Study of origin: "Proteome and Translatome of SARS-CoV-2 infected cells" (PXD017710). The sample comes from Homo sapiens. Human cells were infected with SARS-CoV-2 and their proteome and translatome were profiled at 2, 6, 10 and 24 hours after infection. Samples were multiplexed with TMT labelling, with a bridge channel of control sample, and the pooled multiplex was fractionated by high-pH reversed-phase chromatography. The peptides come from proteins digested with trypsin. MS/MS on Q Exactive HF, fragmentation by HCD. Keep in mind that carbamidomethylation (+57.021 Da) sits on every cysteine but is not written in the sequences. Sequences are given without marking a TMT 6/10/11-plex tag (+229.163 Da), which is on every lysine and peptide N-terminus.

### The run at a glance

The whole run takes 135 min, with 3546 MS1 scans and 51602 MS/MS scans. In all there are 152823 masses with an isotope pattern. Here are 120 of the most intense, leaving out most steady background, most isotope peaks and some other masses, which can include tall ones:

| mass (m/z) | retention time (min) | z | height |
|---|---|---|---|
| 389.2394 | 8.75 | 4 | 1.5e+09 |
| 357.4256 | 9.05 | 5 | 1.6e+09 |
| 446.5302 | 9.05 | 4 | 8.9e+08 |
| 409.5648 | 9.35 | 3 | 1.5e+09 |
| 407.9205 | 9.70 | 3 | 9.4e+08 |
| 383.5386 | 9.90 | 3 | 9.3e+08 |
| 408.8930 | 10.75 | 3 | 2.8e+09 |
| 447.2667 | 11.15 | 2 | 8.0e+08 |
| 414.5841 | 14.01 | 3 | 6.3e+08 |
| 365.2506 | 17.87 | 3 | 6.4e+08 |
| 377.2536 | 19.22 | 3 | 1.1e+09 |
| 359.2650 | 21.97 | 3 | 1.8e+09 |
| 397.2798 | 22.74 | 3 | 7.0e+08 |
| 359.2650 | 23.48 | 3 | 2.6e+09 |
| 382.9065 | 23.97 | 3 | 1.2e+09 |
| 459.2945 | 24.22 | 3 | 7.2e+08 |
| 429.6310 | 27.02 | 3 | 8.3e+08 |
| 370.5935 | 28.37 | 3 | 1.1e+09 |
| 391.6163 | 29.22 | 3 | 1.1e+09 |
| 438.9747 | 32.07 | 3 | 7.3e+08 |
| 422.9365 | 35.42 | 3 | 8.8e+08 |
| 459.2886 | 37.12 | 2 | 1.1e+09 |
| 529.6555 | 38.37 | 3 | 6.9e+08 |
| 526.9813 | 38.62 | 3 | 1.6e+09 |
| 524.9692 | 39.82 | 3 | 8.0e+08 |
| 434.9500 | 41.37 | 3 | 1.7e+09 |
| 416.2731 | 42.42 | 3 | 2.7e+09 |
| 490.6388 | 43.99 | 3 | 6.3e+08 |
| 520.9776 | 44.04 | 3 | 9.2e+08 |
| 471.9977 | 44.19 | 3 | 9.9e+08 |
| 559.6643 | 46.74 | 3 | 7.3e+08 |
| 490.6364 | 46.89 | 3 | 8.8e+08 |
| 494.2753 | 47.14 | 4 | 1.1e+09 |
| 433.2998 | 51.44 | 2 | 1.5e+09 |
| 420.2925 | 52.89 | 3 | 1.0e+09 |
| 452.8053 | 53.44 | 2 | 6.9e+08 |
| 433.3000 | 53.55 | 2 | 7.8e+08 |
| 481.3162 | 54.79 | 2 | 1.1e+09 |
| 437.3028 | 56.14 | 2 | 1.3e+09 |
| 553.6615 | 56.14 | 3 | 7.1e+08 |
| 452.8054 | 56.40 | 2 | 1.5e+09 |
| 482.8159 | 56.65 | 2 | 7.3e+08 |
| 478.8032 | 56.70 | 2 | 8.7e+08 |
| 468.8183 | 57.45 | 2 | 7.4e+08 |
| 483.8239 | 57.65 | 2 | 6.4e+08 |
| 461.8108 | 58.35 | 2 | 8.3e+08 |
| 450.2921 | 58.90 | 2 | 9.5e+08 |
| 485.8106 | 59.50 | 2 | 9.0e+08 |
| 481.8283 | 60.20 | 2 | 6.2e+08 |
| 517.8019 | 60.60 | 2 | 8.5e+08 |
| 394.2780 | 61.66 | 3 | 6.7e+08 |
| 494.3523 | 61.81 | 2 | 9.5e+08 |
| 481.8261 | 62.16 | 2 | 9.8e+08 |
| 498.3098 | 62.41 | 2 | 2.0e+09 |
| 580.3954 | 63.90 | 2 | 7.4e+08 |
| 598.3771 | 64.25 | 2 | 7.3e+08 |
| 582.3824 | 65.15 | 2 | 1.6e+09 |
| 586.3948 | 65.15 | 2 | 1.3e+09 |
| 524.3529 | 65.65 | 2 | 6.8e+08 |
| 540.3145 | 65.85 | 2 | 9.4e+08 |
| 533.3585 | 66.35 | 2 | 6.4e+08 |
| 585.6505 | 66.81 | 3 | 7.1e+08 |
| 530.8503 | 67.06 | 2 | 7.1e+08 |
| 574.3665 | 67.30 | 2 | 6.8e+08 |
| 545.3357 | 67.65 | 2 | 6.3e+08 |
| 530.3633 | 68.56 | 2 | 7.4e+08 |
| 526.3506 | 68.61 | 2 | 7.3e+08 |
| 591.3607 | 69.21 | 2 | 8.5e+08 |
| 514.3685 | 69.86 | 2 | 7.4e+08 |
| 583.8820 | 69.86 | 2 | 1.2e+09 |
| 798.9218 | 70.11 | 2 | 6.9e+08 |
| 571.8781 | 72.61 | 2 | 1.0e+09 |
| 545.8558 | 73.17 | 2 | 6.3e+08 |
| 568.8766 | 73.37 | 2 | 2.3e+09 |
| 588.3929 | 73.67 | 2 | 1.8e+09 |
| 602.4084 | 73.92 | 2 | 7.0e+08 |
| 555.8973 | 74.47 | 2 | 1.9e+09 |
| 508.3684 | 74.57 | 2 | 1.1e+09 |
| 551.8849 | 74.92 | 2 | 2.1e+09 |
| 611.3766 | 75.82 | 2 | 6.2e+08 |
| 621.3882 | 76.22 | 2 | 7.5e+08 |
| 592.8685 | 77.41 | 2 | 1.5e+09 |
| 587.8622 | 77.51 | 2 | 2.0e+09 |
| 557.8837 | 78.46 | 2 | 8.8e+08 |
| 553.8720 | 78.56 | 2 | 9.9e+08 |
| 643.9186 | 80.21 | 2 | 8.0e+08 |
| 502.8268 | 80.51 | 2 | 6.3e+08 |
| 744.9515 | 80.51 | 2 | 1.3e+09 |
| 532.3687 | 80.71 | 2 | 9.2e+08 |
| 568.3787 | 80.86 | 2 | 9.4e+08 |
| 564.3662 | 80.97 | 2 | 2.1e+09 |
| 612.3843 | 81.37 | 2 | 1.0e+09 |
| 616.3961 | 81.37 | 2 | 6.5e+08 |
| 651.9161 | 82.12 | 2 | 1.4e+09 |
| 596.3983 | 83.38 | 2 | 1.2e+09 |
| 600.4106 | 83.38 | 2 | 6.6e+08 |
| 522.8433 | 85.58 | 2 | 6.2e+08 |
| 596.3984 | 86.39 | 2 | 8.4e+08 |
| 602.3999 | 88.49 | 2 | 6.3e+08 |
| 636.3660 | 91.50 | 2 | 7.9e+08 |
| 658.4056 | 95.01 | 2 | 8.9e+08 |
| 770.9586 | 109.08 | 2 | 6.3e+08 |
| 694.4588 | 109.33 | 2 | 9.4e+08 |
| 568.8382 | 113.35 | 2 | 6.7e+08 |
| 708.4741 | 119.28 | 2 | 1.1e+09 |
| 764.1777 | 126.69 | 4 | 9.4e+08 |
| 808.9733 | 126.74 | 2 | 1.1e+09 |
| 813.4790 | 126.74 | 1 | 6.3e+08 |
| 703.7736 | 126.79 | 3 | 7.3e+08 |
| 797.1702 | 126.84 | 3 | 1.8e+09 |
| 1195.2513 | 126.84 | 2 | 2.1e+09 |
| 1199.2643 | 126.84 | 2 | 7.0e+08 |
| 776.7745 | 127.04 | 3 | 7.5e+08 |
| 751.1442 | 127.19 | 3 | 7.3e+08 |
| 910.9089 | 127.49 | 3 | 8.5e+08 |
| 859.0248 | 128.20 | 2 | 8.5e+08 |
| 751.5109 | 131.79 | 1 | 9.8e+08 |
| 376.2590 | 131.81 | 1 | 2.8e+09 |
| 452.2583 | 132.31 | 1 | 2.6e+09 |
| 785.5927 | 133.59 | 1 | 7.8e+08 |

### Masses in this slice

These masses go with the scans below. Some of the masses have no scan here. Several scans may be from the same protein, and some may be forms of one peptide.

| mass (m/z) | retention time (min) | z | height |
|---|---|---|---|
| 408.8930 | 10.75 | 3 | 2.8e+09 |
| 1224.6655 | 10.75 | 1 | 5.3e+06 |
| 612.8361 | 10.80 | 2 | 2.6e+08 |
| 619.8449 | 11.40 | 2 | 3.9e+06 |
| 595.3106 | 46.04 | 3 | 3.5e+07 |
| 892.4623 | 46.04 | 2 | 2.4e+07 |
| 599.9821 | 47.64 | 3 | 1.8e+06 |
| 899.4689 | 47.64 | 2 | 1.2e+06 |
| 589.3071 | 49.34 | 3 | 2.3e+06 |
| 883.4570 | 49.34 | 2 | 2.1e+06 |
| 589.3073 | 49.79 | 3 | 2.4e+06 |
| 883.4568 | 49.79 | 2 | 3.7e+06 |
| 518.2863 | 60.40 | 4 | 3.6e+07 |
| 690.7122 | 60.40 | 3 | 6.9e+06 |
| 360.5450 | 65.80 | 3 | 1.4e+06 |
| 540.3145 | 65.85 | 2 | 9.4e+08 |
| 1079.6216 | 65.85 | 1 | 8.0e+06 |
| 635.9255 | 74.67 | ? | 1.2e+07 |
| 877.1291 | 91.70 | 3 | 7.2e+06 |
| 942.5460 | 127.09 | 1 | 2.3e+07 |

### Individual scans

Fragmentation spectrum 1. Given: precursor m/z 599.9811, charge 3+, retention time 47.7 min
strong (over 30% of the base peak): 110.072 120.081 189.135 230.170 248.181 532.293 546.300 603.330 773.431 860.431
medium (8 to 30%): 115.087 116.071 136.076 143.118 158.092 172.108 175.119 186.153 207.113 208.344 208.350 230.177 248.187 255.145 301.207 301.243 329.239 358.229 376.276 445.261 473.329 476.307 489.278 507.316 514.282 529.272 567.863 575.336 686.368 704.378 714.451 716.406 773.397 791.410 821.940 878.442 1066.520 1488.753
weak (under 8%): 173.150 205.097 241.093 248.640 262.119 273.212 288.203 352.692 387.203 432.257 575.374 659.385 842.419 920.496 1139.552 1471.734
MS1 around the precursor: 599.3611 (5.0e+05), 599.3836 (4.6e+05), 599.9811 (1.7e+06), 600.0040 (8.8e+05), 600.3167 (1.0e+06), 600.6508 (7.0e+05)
Interpretation: QSSATSSFGGLGGGSVR[+14.0157]
Chance of being right: 90%
Not ruled out: none
Protein: Keratin, type I cytoskeletal 19 (KRT19, P08727) (or a close relative)
Assignments: 230.170 is whole tag | 120.081 is immonium F | 546.300 is y6 | 603.330 is b4 | 773.431 is y9 | 860.431 is b7-H2O | 189.135 is y1 | 532.293 is b3 | 704.378 is b5 | 358.229 is b1 | 878.442 is b7 | 791.410 is b6 | 489.278 is y5 | 716.406 is y8 | 773.397 is b6-H2O | 445.261 is b2 | 514.282 is b3-H2O | 686.368 is b5-H2O | 575.336 is a4 | 172.108 is y1-NH3 | 529.272 is y6-NH3 | 288.203 is y2 | 205.097 is FG internal | 1139.552 is b10 | 659.385 is y7 | 432.257 is y4 | 920.496 is y10 | 262.119 is FGG internal

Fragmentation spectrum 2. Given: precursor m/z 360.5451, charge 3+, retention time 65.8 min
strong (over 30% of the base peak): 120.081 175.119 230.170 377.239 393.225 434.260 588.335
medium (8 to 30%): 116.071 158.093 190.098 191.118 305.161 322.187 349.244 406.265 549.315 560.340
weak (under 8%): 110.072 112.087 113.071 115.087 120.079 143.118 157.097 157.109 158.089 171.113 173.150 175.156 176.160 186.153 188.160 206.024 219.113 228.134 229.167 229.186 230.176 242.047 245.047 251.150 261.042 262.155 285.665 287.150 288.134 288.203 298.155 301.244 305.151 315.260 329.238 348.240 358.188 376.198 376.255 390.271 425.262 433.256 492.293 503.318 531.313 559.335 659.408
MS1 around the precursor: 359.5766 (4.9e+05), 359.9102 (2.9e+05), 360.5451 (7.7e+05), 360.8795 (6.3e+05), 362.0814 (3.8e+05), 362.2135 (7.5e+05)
Interpretation: FGPGVAFR
Chance of being right: 99%
Not ruled out: none
Protein: Keratin, type I cytoskeletal 19 (KRT19, P08727) (or a close relative)
Assignments: 434.260 is b2 | 230.170 is whole tag | 175.119 is y1 | 377.239 is b1 | 393.225 is y3 | 120.081 is immonium F | 588.335 is b4 | 191.118 is AF-CO internal | 349.244 is a1 | 549.315 is y5 | 560.340 is a4 | 158.093 is y1-NH3 | 322.187 is y2 | 305.161 is y2-NH3 | 406.265 is a2 | 492.293 is y4 | 219.113 is AF internal | 376.198 is y3-NH3 | 531.313 is b3 | 157.097 is GV internal | 228.134 is GVA internal | 112.087 is immonium R-NH3 | 143.118 is VA-CO internal | 503.318 is a3 | 157.109 is y1-H2O | 171.113 is VA internal

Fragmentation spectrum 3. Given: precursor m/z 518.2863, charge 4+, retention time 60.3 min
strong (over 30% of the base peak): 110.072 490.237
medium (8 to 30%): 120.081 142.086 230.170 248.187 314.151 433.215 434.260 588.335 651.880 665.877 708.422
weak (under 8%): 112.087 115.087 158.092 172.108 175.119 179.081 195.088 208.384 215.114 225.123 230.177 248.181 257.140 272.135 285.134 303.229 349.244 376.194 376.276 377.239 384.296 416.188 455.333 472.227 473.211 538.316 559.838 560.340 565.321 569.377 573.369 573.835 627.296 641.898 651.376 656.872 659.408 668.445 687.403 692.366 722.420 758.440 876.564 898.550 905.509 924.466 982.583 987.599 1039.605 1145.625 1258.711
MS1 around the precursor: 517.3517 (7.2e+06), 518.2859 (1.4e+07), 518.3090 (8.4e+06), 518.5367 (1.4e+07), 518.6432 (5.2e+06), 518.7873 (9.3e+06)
Against scan 2, the neutral mass is about 990.50 Da heavier. Recurring here: scan 2's b1, b2, b4 and y1.
Interpretation: FGPGVAFR[+14.0157]APSIHGGSGGR
Chance of being right: 90%
Not ruled out: none
Protein: Keratin, type I cytoskeletal 19 (KRT19, P08727) (or a close relative)
Assignments: 110.072 is immonium H | 490.237 is y6 | 230.170 is whole tag | 665.877 is b11^2 | 120.081 is immonium F | 588.335 is b4 | 314.151 is y7^2 | 434.260 is b2 | 433.215 is y5 | 158.092 is y1-NH3 | 175.119 is y1 | 627.296 is y7 | 758.440 is b6 | 687.403 is b5 | 377.239 is b1 | 349.244 is a1 | 656.872 is b11-H2O^2 | 272.135 is y3-NH3 | 659.408 is a5 | 195.088 is HG internal | 473.211 is y6-NH3 | 538.316 is b8^2 | 112.087 is immonium R-NH3 | 905.509 is b7 | 573.835 is b9^2 | 560.340 is a4 | 215.114 is y2-NH3 | 722.420 is b12^2 | 924.466 is y10 | 692.366 is y14^2 | 376.194 is y4 | 472.227 is y6-H2O | 416.188 is y5-NH3 | 565.321 is b9-NH3^2

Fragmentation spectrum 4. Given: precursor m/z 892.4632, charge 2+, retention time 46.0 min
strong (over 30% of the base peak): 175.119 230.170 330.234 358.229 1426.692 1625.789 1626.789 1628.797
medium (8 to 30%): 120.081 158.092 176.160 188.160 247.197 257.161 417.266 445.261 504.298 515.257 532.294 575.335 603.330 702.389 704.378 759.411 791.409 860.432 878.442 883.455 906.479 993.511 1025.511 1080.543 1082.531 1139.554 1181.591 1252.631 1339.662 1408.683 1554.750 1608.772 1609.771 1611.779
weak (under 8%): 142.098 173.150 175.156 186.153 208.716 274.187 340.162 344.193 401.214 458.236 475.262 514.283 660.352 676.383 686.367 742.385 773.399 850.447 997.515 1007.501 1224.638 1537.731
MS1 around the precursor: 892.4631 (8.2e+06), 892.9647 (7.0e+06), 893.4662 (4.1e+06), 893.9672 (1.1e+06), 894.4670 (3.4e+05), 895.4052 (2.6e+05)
Against scan 1, the neutral mass is about 14.01 Da lighter. Recurring here: that scan's b1, b2, b3, b4, b5, b6, b7 and b10. Moved by the same mass: that scan's y1 to 175.119, y2 to 274.187, y5 to 475.262, y8 to 702.389, y9 to 759.411.
Interpretation: QSSATSSFGGLGGGSVR
Chance of being right: 99%
Not ruled out: none
Protein: Keratin, type I cytoskeletal 19 (KRT19, P08727) (or a close relative)
Assignments: 230.170 is whole tag | 358.229 is b1 | 175.119 is y1 | 330.234 is a1 | 1426.692 is y16 | 532.294 is b3 | 445.261 is b2 | 603.330 is b4 | 1139.554 is b10 | 1252.631 is b11 | 1080.543 is y12 | 1181.591 is y13 | 704.378 is b5 | 1339.662 is y15 | 878.442 is b7 | 759.411 is y9 | 791.409 is b6 | 993.511 is y11 | 158.092 is y1-NH3 | 883.455 is prec-H2O^2 | 860.432 is b7-H2O | 906.479 is y10 | 417.266 is a2 | 575.335 is a4 | 120.081 is immonium F | 504.298 is a3 | 702.389 is y8 | 1082.531 is b9 | 257.161 is y2-NH3 | 1025.511 is b8 | 1408.683 is y16-H2O | 514.283 is b3-H2O | 274.187 is y2 | 1007.501 is b8-H2O | 997.515 is a8 | 742.385 is y9-NH3 | 475.262 is y5 | 850.447 is a7 | 773.399 is b6-H2O | 458.236 is y5-NH3 | 686.367 is b5-H2O | 401.214 is y4-NH3 | 676.383 is a5 | 1224.638 is a11 | 344.193 is y3-NH3

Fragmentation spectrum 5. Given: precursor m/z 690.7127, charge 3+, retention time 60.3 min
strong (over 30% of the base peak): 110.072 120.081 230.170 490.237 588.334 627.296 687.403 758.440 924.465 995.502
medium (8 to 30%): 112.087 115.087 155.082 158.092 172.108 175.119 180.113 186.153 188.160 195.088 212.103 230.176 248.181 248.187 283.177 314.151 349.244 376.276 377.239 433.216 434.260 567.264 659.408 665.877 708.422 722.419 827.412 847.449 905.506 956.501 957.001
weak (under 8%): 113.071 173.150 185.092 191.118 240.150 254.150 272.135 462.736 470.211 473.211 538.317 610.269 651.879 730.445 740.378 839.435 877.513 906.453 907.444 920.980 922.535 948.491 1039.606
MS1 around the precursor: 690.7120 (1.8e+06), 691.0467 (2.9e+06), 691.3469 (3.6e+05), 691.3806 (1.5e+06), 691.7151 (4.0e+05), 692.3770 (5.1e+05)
Same neutral mass as scan 3, at another charge and at about the same time. Shared peaks include that scan's b11^2, b12^2, y1, y5, y6, y7, y7^2 and y10.
Interpretation: FGPGVAFR[+14.0157]APSIHGGSGGR
Chance of being right: 90%
Not ruled out: none
Protein: Keratin, type I cytoskeletal 19 (KRT19, P08727) (or a close relative)
Assignments: 230.170 is whole tag | 110.072 is immonium H | 924.465 is y10 | 687.403 is b5 | 758.440 is b6 | 490.237 is y6 | 995.502 is y11 | 120.081 is immonium F | 588.334 is b4 | 627.296 is y7 | 377.239 is b1 | 175.119 is y1 | 659.408 is a5 | 434.260 is b2 | 349.244 is a1 | 158.092 is y1-NH3 | 665.877 is b11^2 | 722.419 is b12^2 | 195.088 is HG internal | 905.506 is b7 | 155.082 is GP internal | 314.151 is y7^2 | 847.449 is y18^2 | 212.103 is GPG internal | 433.216 is y5 | 827.412 is y9 | 112.087 is immonium R-NH3 | 906.453 is y10-H2O | 473.211 is y6-NH3 | 610.269 is y7-NH3 | 185.092 is PS internal | 272.135 is y3-NH3 | 740.378 is y8 | 730.445 is a6 | 877.513 is a7 | 538.317 is b8^2 | 462.736 is y10^2 | 254.150 is PGV internal | 907.444 is y10-NH3

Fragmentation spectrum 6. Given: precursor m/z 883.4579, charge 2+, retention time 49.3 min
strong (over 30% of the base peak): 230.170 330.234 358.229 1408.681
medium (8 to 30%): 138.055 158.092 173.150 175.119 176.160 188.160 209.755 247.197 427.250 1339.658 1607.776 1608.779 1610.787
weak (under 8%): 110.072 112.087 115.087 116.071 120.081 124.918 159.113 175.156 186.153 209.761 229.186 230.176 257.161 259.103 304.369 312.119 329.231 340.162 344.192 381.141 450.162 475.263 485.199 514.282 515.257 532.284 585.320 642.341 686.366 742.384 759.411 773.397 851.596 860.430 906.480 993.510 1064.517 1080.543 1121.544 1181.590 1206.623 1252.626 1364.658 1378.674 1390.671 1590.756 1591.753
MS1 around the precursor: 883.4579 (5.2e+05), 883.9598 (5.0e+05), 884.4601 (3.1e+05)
Against scan 4, the neutral mass is about 18.01 Da lighter. The peaks in common include scan 4's y1, y5, y9, y10, y11, y12, y13 and y15. Moved by the same mass: scan 4's b2 to 427.250, b3 to 514.282, b4 to 585.320, b5 to 686.366, b6 to 773.397.
Interpretation: QS[-18.0106]SATSSFGGLGGGSVR
Chance of being right: 90%
Not ruled out: none
Protein: Keratin, type I cytoskeletal 19 (KRT19, P08727) (or a close relative)
Assignments: 230.170 is whole tag | 330.234 is a1 | 1408.681 is y16 | 358.229 is b1 | 175.119 is y1 | 427.250 is b2 | 1339.658 is y15 | 158.092 is y1-NH3 | 514.282 is b3 | 1390.671 is y16-H2O | 1121.544 is b10 | 759.411 is y9 | 532.284 is y6 | 1181.590 is y13 | 686.366 is b5 | 585.320 is b4 | 515.257 is y6-NH3 | 860.430 is b7 | 773.397 is b6 | 1080.543 is y12 | 120.081 is immonium F | 742.384 is y9-NH3 | 993.510 is y11 | 1252.626 is y14 | 906.480 is y10 | 257.161 is y2-NH3 | 259.103 is GGGS internal | 1064.517 is b9 | 344.192 is y3-NH3 | 475.263 is y5 | 112.087 is immonium R-NH3

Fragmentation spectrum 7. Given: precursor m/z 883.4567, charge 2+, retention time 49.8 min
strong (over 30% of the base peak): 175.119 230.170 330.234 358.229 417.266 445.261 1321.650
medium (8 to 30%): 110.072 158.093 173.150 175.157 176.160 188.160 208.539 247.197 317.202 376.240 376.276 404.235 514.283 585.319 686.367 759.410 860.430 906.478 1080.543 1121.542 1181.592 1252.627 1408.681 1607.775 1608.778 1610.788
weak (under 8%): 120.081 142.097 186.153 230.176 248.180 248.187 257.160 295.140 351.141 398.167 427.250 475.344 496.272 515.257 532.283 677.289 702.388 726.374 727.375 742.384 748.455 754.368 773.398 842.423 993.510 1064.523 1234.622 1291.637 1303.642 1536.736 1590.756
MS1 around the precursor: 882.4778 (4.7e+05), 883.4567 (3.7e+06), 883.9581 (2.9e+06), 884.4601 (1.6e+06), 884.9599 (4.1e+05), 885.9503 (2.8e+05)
The same precursor as scan 6. A modification may sit on another residue here, which would move the fragments between the two sites. Shared peaks include that scan's y6, y9, y10, y11, y12, y13, y14 and y16.
Interpretation: QSS[-18.0106]ATSSFGGLGGGSVR
Chance of being right: 90%
Not ruled out: none
Protein: Keratin, type I cytoskeletal 19 (KRT19, P08727) (or a close relative)
Assignments: 230.170 is whole tag | 358.229 is b1 | 1321.650 is y15 | 330.234 is a1 | 445.261 is b2 | 175.119 is y1 | 417.266 is a2 | 514.283 is b3 | 1252.627 is y14 | 1408.681 is y16 | 1121.542 is b10 | 585.319 is b4 | 1080.543 is y12 | 158.093 is y1-NH3 | 860.430 is b7 | 906.478 is y10 | 686.367 is b5 | 1181.592 is y13 | 759.410 is y9 | 993.510 is y11 | 120.081 is immonium F | 1303.642 is y15-H2O | 532.283 is y6 | 773.398 is b6 | 842.423 is b7-H2O | 515.257 is y6-NH3 | 1064.523 is b9 | 1234.622 is b11 | 702.388 is y8 | 257.160 is y2-NH3 | 742.384 is y9-NH3 | 427.250 is b2-H2O | 1291.637 is b12 | 496.272 is b3-H2O

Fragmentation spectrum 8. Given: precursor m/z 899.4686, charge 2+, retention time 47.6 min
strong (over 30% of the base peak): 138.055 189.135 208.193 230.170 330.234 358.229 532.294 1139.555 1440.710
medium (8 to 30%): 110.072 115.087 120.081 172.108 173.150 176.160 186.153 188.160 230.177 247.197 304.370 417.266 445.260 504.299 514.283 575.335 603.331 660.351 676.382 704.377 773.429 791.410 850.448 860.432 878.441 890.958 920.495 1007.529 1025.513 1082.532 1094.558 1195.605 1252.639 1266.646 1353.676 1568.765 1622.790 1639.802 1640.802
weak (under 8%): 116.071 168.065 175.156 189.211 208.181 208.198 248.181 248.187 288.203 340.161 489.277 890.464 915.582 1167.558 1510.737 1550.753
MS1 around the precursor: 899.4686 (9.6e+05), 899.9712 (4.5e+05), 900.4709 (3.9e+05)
Same neutral mass as scan 1, in a different charge state and at about the same time. Recurring here: that scan's b6, b7, b10, y1, y2, y5, y9 and y10.
Interpretation: QSSATSSFGGLGGGSVR[+14.0157]
Chance of being right: 90%
Not ruled out: none
Protein: Keratin, type I cytoskeletal 19 (KRT19, P08727) (or a close relative)
Assignments: 230.170 is whole tag | 358.229 is b1 | 189.135 is y1 | 330.234 is a1 | 1139.555 is b10 | 1440.710 is y16 | 532.294 is b3 | 445.260 is b2 | 704.377 is b5 | 878.441 is b7 | 504.299 is a3 | 603.331 is b4 | 1094.558 is y12 | 417.266 is a2 | 1266.646 is y14 | 1195.605 is y13 | 172.108 is y1-NH3 | 1353.676 is y15 | 676.382 is a5 | 860.432 is b7-H2O | 514.283 is b3-H2O | 791.410 is b6 | 890.958 is prec-NH3^2 | 920.495 is y10 | 1082.532 is b9 | 1025.513 is b8 | 773.429 is y9 | 575.335 is a4 | 850.448 is a7 | 1252.639 is b11 | 120.081 is immonium F | 1007.529 is y11 | 288.203 is y2 | 890.464 is prec-H2O^2 | 1510.737 is b15 | 489.277 is y5

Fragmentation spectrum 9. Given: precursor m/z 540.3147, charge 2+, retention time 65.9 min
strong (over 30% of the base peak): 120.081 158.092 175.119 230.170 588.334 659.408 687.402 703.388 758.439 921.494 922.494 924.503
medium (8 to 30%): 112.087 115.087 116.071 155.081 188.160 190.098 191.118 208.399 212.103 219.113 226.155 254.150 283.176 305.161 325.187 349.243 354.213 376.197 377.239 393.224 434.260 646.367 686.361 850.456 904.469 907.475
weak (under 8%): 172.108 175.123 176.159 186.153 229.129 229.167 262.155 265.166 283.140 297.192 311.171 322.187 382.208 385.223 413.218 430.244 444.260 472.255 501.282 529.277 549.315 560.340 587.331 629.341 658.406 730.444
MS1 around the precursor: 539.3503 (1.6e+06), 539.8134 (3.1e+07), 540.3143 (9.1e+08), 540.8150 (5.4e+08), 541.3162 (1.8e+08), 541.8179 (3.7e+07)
The same neutral mass as scan 2, at another charge and at about the same time. The peaks in common include that scan's b1, b2, b4, y1, y2, y3 and y5.
Interpretation: FGPGVAFR
Chance of being right: 99%
Not ruled out: none
Protein: Keratin, type I cytoskeletal 19 (KRT19, P08727) (or a close relative)
Assignments: 230.170 is whole tag | 588.334 is b4 | 120.081 is immonium F | 175.119 is y1 | 687.402 is b5 | 659.408 is a5 | 703.388 is y7 | 158.092 is y1-NH3 | 758.439 is b6 | 434.260 is b2 | 377.239 is b1 | 349.243 is a1 | 305.161 is y2-NH3 | 155.081 is GP internal | 686.361 is y7-NH3 | 191.118 is AF-CO internal | 646.367 is y6 | 212.103 is GPG internal | 112.087 is immonium R-NH3 | 325.187 is PGVA internal | 254.150 is PGV internal | 219.113 is AF internal | 376.197 is y3-NH3 | 393.224 is y3 | 629.341 is y6-NH3 | 730.444 is a6 | 311.171 is GPGV internal | 560.340 is a4 | 322.187 is y2 | 472.255 is PGVAF internal | 549.315 is y5

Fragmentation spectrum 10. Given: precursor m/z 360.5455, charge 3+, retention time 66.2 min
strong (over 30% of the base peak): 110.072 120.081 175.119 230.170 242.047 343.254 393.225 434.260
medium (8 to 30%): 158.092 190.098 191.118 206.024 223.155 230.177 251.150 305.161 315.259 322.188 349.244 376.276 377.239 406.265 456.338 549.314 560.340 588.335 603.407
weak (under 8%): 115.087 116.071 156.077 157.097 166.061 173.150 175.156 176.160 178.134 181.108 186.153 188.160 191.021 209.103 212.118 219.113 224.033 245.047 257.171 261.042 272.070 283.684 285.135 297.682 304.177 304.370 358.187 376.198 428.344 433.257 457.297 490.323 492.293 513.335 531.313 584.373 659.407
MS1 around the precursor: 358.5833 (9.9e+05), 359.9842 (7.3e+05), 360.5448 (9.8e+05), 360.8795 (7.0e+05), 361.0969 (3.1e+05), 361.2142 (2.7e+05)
The same neutral mass as scan 9, in a different charge state and at about the same time. Recurring here: that scan's b1, b2, b4, y1, y2, y3 and y5.
Interpretation: FGPGVAFR
Chance of being right: 99%
Not ruled out: none
Protein: Keratin, type I cytoskeletal 19 (KRT19, P08727) (or a close relative)
Assignments: 230.170 is whole tag | 120.081 is immonium F | 434.260 is b2 | 175.119 is y1 | 393.225 is y3 | 377.239 is b1 | 588.335 is b4 | 322.188 is y2 | 549.314 is y5 | 560.340 is a4 | 158.092 is y1-NH3 | 305.161 is y2-NH3 | 349.244 is a1 | 406.265 is a2 | 304.177 is y2-H2O | 492.293 is y4 | 376.198 is y3-NH3 | 531.313 is b3

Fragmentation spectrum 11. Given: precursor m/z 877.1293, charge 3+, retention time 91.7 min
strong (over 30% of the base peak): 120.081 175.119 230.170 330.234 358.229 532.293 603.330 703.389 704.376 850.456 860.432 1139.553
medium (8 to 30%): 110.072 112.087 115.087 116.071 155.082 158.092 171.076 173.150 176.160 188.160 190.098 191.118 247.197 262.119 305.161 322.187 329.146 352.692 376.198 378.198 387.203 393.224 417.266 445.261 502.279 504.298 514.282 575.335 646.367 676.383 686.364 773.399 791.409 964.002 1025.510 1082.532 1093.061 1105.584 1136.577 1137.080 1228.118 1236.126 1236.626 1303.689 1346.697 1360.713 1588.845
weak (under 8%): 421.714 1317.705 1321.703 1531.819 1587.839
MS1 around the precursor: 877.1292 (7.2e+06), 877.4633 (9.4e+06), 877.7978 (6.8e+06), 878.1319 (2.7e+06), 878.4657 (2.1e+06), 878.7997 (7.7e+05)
Compared with scan 8, the neutral mass is about 831.44 Da heavier. Recurring here: scan 8's b2, b3, b4, b5, b6, b8, b9 and b10.
Interpretation: QSSATSSFGGLGGGSVR[+14.0157]FGPGVAFR
Chance of being right: 80%
Not ruled out: other (confidence 20%)
Protein: Keratin, type I cytoskeletal 19 (KRT19, P08727) (or a close relative), if the peptide is right
Assignments: 230.170 is whole tag | 120.081 is immonium F | 175.119 is y1 | 850.456 is y8 | 358.229 is b1 | 703.389 is y7 | 603.330 is b4 | 330.234 is a1 | 1139.553 is b10 | 704.376 is b5 | 532.293 is b3 | 860.432 is b7-H2O | 1137.080 is y24^2+i | 445.261 is b2 | 791.409 is b6 | 646.367 is y6 | 158.092 is y1-NH3 | 1360.713 is y14-NH3 | 773.399 is b6-H2O | 1136.577 is y24^2 | 686.364 is b5-H2O | 393.224 is y3 | 1082.532 is b9 | 305.161 is y2-NH3 | 1303.689 is y13-NH3 | 322.187 is y2 | 417.266 is a2 | 575.335 is a4 | 514.282 is b3-H2O | 504.298 is a3 | 376.198 is y3-NH3 | 1025.510 is b8 | 112.087 is immonium R-NH3 | 1093.061 is y23^2 | 964.002 is b18^2 | 155.082 is GP internal | 262.119 is FGG internal | 1588.845 is y17-NH3+i | 502.279 is y9-NH3^2 | 676.383 is a5 | 1587.839 is y17-NH3

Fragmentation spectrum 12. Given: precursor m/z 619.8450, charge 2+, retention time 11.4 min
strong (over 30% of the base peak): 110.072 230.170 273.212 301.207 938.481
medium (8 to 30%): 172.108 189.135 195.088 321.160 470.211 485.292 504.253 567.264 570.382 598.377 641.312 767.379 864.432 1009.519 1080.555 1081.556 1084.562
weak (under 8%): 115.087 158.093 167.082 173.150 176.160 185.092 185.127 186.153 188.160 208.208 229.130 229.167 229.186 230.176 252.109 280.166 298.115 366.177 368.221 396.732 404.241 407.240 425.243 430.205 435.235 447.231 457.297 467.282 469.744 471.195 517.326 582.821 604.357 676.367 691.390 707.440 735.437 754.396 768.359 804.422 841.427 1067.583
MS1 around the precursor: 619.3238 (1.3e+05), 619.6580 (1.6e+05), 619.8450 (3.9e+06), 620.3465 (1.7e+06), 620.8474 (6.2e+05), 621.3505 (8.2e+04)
Interpretation: APSIHGGSGGR[+14.0157]
Chance of being right: 90%
Not ruled out: none
Protein: Keratin, type I cytoskeletal 19 (KRT19, P08727) (or a close relative)
Assignments: 230.170 is whole tag | 110.072 is immonium H | 273.212 is a1 | 938.481 is y10 | 301.207 is b1 | 504.253 is y6 | 598.377 is b4 | 570.382 is a4 | 485.292 is b3 | 641.312 is y7 | 189.135 is y1 | 172.108 is y1-NH3 | 321.160 is y7^2 | 195.088 is HG internal | 435.235 is PSIH internal | 368.221 is b5^2 | 185.092 is PS internal | 396.732 is b6^2 | 447.231 is y5 | 841.427 is y9 | 707.440 is a5 | 167.082 is PS-H2O internal | 430.205 is y5-NH3 | 735.437 is b5 | 457.297 is a3 | 469.744 is y10^2 | 754.396 is y8 | 425.243 is b7^2 | 229.130 is y2-NH3 | 467.282 is b3-H2O | 252.109 is HGG internal

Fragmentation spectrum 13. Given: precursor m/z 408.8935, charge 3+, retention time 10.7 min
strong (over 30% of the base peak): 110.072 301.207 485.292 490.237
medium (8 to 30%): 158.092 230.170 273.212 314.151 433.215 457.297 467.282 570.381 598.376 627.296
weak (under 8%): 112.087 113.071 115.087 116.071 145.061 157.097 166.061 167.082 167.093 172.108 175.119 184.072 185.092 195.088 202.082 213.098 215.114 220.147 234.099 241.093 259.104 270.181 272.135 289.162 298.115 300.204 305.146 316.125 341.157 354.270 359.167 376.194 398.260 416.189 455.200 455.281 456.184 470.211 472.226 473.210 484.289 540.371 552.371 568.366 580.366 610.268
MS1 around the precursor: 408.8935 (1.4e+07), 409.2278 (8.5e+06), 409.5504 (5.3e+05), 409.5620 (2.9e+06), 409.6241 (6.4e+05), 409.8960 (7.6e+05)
Relative to scan 12, this peptide measures about 14.02 Da lighter. Shared peaks include scan 12's b1, b3 and b4. Moved by the same mass, divided by the ion's charge: that scan's y1 to 175.119, y5 to 433.215, y6 to 490.237, y7 to 627.296, y7^2 to 314.151.
Interpretation: APSIHGGSGGR
Chance of being right: 99%
Not ruled out: none
Protein: Keratin, type I cytoskeletal 19 (KRT19, P08727) (or a close relative)
Assignments: 110.072 is immonium H | 490.237 is y6 | 485.292 is b3 | 301.207 is b1 | 570.381 is a4 | 457.297 is a3 | 230.170 is whole tag | 598.376 is b4 | 273.212 is a1 | 158.092 is y1-NH3 | 627.296 is y7 | 433.215 is y5 | 467.282 is b3-H2O | 314.151 is y7^2 | 175.119 is y1 | 195.088 is HG internal | 398.260 is b2 | 272.135 is y3-NH3 | 473.210 is y6-NH3 | 215.114 is y2-NH3 | 112.087 is immonium R-NH3 | 580.366 is b4-H2O | 185.092 is PS internal | 472.226 is y6-H2O | 359.167 is y4-NH3 | 167.093 is HG-CO internal | 376.194 is y4 | 416.189 is y5-NH3 | 202.082 is GGS internal | 184.072 is GGS-H2O internal | 289.162 is y3 | 157.097 is PS-CO internal | 259.104 is GGSG internal | 167.082 is PS-H2O internal | 145.061 is GS internal | 305.146 is y7-H2O^2 | 610.268 is y7-NH3

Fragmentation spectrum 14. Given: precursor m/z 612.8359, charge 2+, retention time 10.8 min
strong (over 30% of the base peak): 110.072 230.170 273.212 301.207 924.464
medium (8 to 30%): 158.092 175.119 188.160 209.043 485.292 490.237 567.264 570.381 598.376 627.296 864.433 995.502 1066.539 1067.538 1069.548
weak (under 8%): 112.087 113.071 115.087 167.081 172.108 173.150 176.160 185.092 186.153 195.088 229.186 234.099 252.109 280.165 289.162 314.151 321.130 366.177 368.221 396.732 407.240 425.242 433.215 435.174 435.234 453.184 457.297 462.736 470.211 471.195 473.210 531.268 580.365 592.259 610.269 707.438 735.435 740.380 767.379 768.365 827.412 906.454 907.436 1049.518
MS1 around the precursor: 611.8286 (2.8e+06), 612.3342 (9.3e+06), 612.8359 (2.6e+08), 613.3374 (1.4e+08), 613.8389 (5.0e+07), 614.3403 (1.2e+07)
Same neutral mass as scan 13, at another charge and at about the same time. Shared peaks include that scan's b3, b4, y1, y3, y5, y6, y7 and y7^2.
Interpretation: APSIHGGSGGR
Chance of being right: 99%
Not ruled out: none
Protein: Keratin, type I cytoskeletal 19 (KRT19, P08727) (or a close relative)
Assignments: 230.170 is whole tag | 924.464 is y10 | 273.212 is a1 | 301.207 is b1 | 110.072 is immonium H | 598.376 is b4 | 490.237 is y6 | 627.296 is y7 | 485.292 is b3 | 570.381 is a4 | 175.119 is y1 | 158.092 is y1-NH3 | 435.234 is PSIH internal | 906.454 is y10-H2O | 610.269 is y7-NH3 | 368.221 is b5^2 | 735.435 is b5 | 195.088 is HG internal | 907.436 is y10-NH3 | 396.732 is b6^2 | 473.210 is y6-NH3 | 827.412 is y9 | 314.151 is y7^2 | 185.092 is PS internal | 112.087 is immonium R-NH3 | 740.380 is y8 | 457.297 is a3 | 433.215 is y5 | 425.242 is b7^2 | 252.109 is HGG internal | 462.736 is y10^2 | 707.438 is a5 | 580.365 is b4-H2O | 167.081 is PS-H2O internal | 289.162 is y3

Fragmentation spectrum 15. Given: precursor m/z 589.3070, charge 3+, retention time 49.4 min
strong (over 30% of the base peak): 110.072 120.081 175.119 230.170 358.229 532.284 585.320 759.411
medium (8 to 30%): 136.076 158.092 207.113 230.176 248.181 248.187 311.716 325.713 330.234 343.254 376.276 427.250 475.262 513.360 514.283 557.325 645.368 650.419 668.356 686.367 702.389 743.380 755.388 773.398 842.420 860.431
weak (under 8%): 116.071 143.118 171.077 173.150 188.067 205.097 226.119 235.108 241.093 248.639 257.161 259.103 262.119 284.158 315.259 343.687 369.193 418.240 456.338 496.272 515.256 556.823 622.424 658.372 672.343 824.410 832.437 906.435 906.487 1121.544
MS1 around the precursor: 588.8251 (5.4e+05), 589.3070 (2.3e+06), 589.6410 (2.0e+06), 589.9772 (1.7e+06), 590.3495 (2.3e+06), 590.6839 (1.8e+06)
The same neutral mass as scan 7, at another charge and at about the same time. A modification may sit on another residue here, which would move the fragments between the two sites. The peaks in common include scan 7's b6, b7, b10, y1, y6, y8, y9 and y10.
Interpretation: QS[-18.0106]SATSSFGGLGGGSVR
Chance of being right: 70%
Not ruled out: QSS[-18.0106]ATSSFGGLGGGSVR (confidence 15%)
Too few site-determining ions to place the modification firmly.
Protein: Keratin, type I cytoskeletal 19 (KRT19, P08727) (or a close relative)
Assignments (best match): 120.081 is immonium F | 532.284 is y6 | 230.170 is whole tag | 759.411 is y9 | 358.229 is b1 | 585.320 is b4 | 175.119 is y1 | 514.283 is b3 | 842.420 is b7-H2O | 686.367 is b5 | 702.389 is y8 | 330.234 is a1 | 427.250 is b2 | 557.325 is a4 | 860.431 is b7 | 475.262 is y5 | 755.388 is b6-H2O | 773.398 is b6 | 207.113 is SF-CO internal | 158.092 is y1-NH3 | 668.356 is b5-H2O | 645.368 is y7 | 515.256 is y6-NH3 | 906.487 is y10 | 496.272 is b3-H2O | 832.437 is a7 | 257.161 is y2-NH3 | 205.097 is FG internal | 262.119 is FGG internal | 418.240 is y4 | 1121.544 is b10 | 658.372 is a5 | 235.108 is SF internal | 259.103 is GGGS internal

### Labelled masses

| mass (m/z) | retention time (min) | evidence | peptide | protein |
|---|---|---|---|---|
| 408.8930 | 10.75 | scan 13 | APSIHGGSGGR | KRT19 (or a close relative) |
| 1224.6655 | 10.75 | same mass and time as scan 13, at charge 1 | APSIHGGSGGR | KRT19 (or a close relative) |
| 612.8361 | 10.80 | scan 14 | APSIHGGSGGR | KRT19 (or a close relative) |
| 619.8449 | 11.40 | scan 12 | APSIHGGSGGR[+14.0157] | KRT19 (or a close relative) |
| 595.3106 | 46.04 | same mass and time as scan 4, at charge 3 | QSSATSSFGGLGGGSVR | KRT19 (or a close relative) |
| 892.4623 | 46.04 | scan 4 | QSSATSSFGGLGGGSVR | KRT19 (or a close relative) |
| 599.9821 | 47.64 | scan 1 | QSSATSSFGGLGGGSVR[+14.0157] | KRT19 (or a close relative) |
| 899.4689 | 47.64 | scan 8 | QSSATSSFGGLGGGSVR[+14.0157] | KRT19 (or a close relative) |
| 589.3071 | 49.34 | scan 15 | QS[-18.0106]SATSSFGGLGGGSVR (site uncertain) | KRT19 (or a close relative) |
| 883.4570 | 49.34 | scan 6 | QS[-18.0106]SATSSFGGLGGGSVR | KRT19 (or a close relative) |
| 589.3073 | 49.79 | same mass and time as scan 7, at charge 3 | QSS[-18.0106]ATSSFGGLGGGSVR | KRT19 (or a close relative) |
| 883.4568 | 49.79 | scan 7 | QSS[-18.0106]ATSSFGGLGGGSVR | KRT19 (or a close relative) |
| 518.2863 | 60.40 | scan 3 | FGPGVAFR[+14.0157]APSIHGGSGGR | KRT19 (or a close relative) |
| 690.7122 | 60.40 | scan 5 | FGPGVAFR[+14.0157]APSIHGGSGGR | KRT19 (or a close relative) |
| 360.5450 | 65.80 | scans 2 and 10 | FGPGVAFR | KRT19 (or a close relative) |
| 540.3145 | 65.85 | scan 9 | FGPGVAFR | KRT19 (or a close relative) |
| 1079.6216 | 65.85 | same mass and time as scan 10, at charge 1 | FGPGVAFR | KRT19 (or a close relative) |
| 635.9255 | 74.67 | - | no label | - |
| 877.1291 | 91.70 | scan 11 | QSSATSSFGGLGGGSVR[+14.0157]FGPGVAFR (uncertain) | KRT19 (or a close relative), if the peptide is right |
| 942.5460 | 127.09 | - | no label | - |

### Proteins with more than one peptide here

- Scans 1, 2, 3, 4, 5, 6, 7, 8, 9, 10, 12, 13, 14 and 15: 4 peptides of Keratin, type I cytoskeletal 19 (KRT19, P08727). These scans cover residues 8-43 of its 400 residues. Scan 11 may belong here too.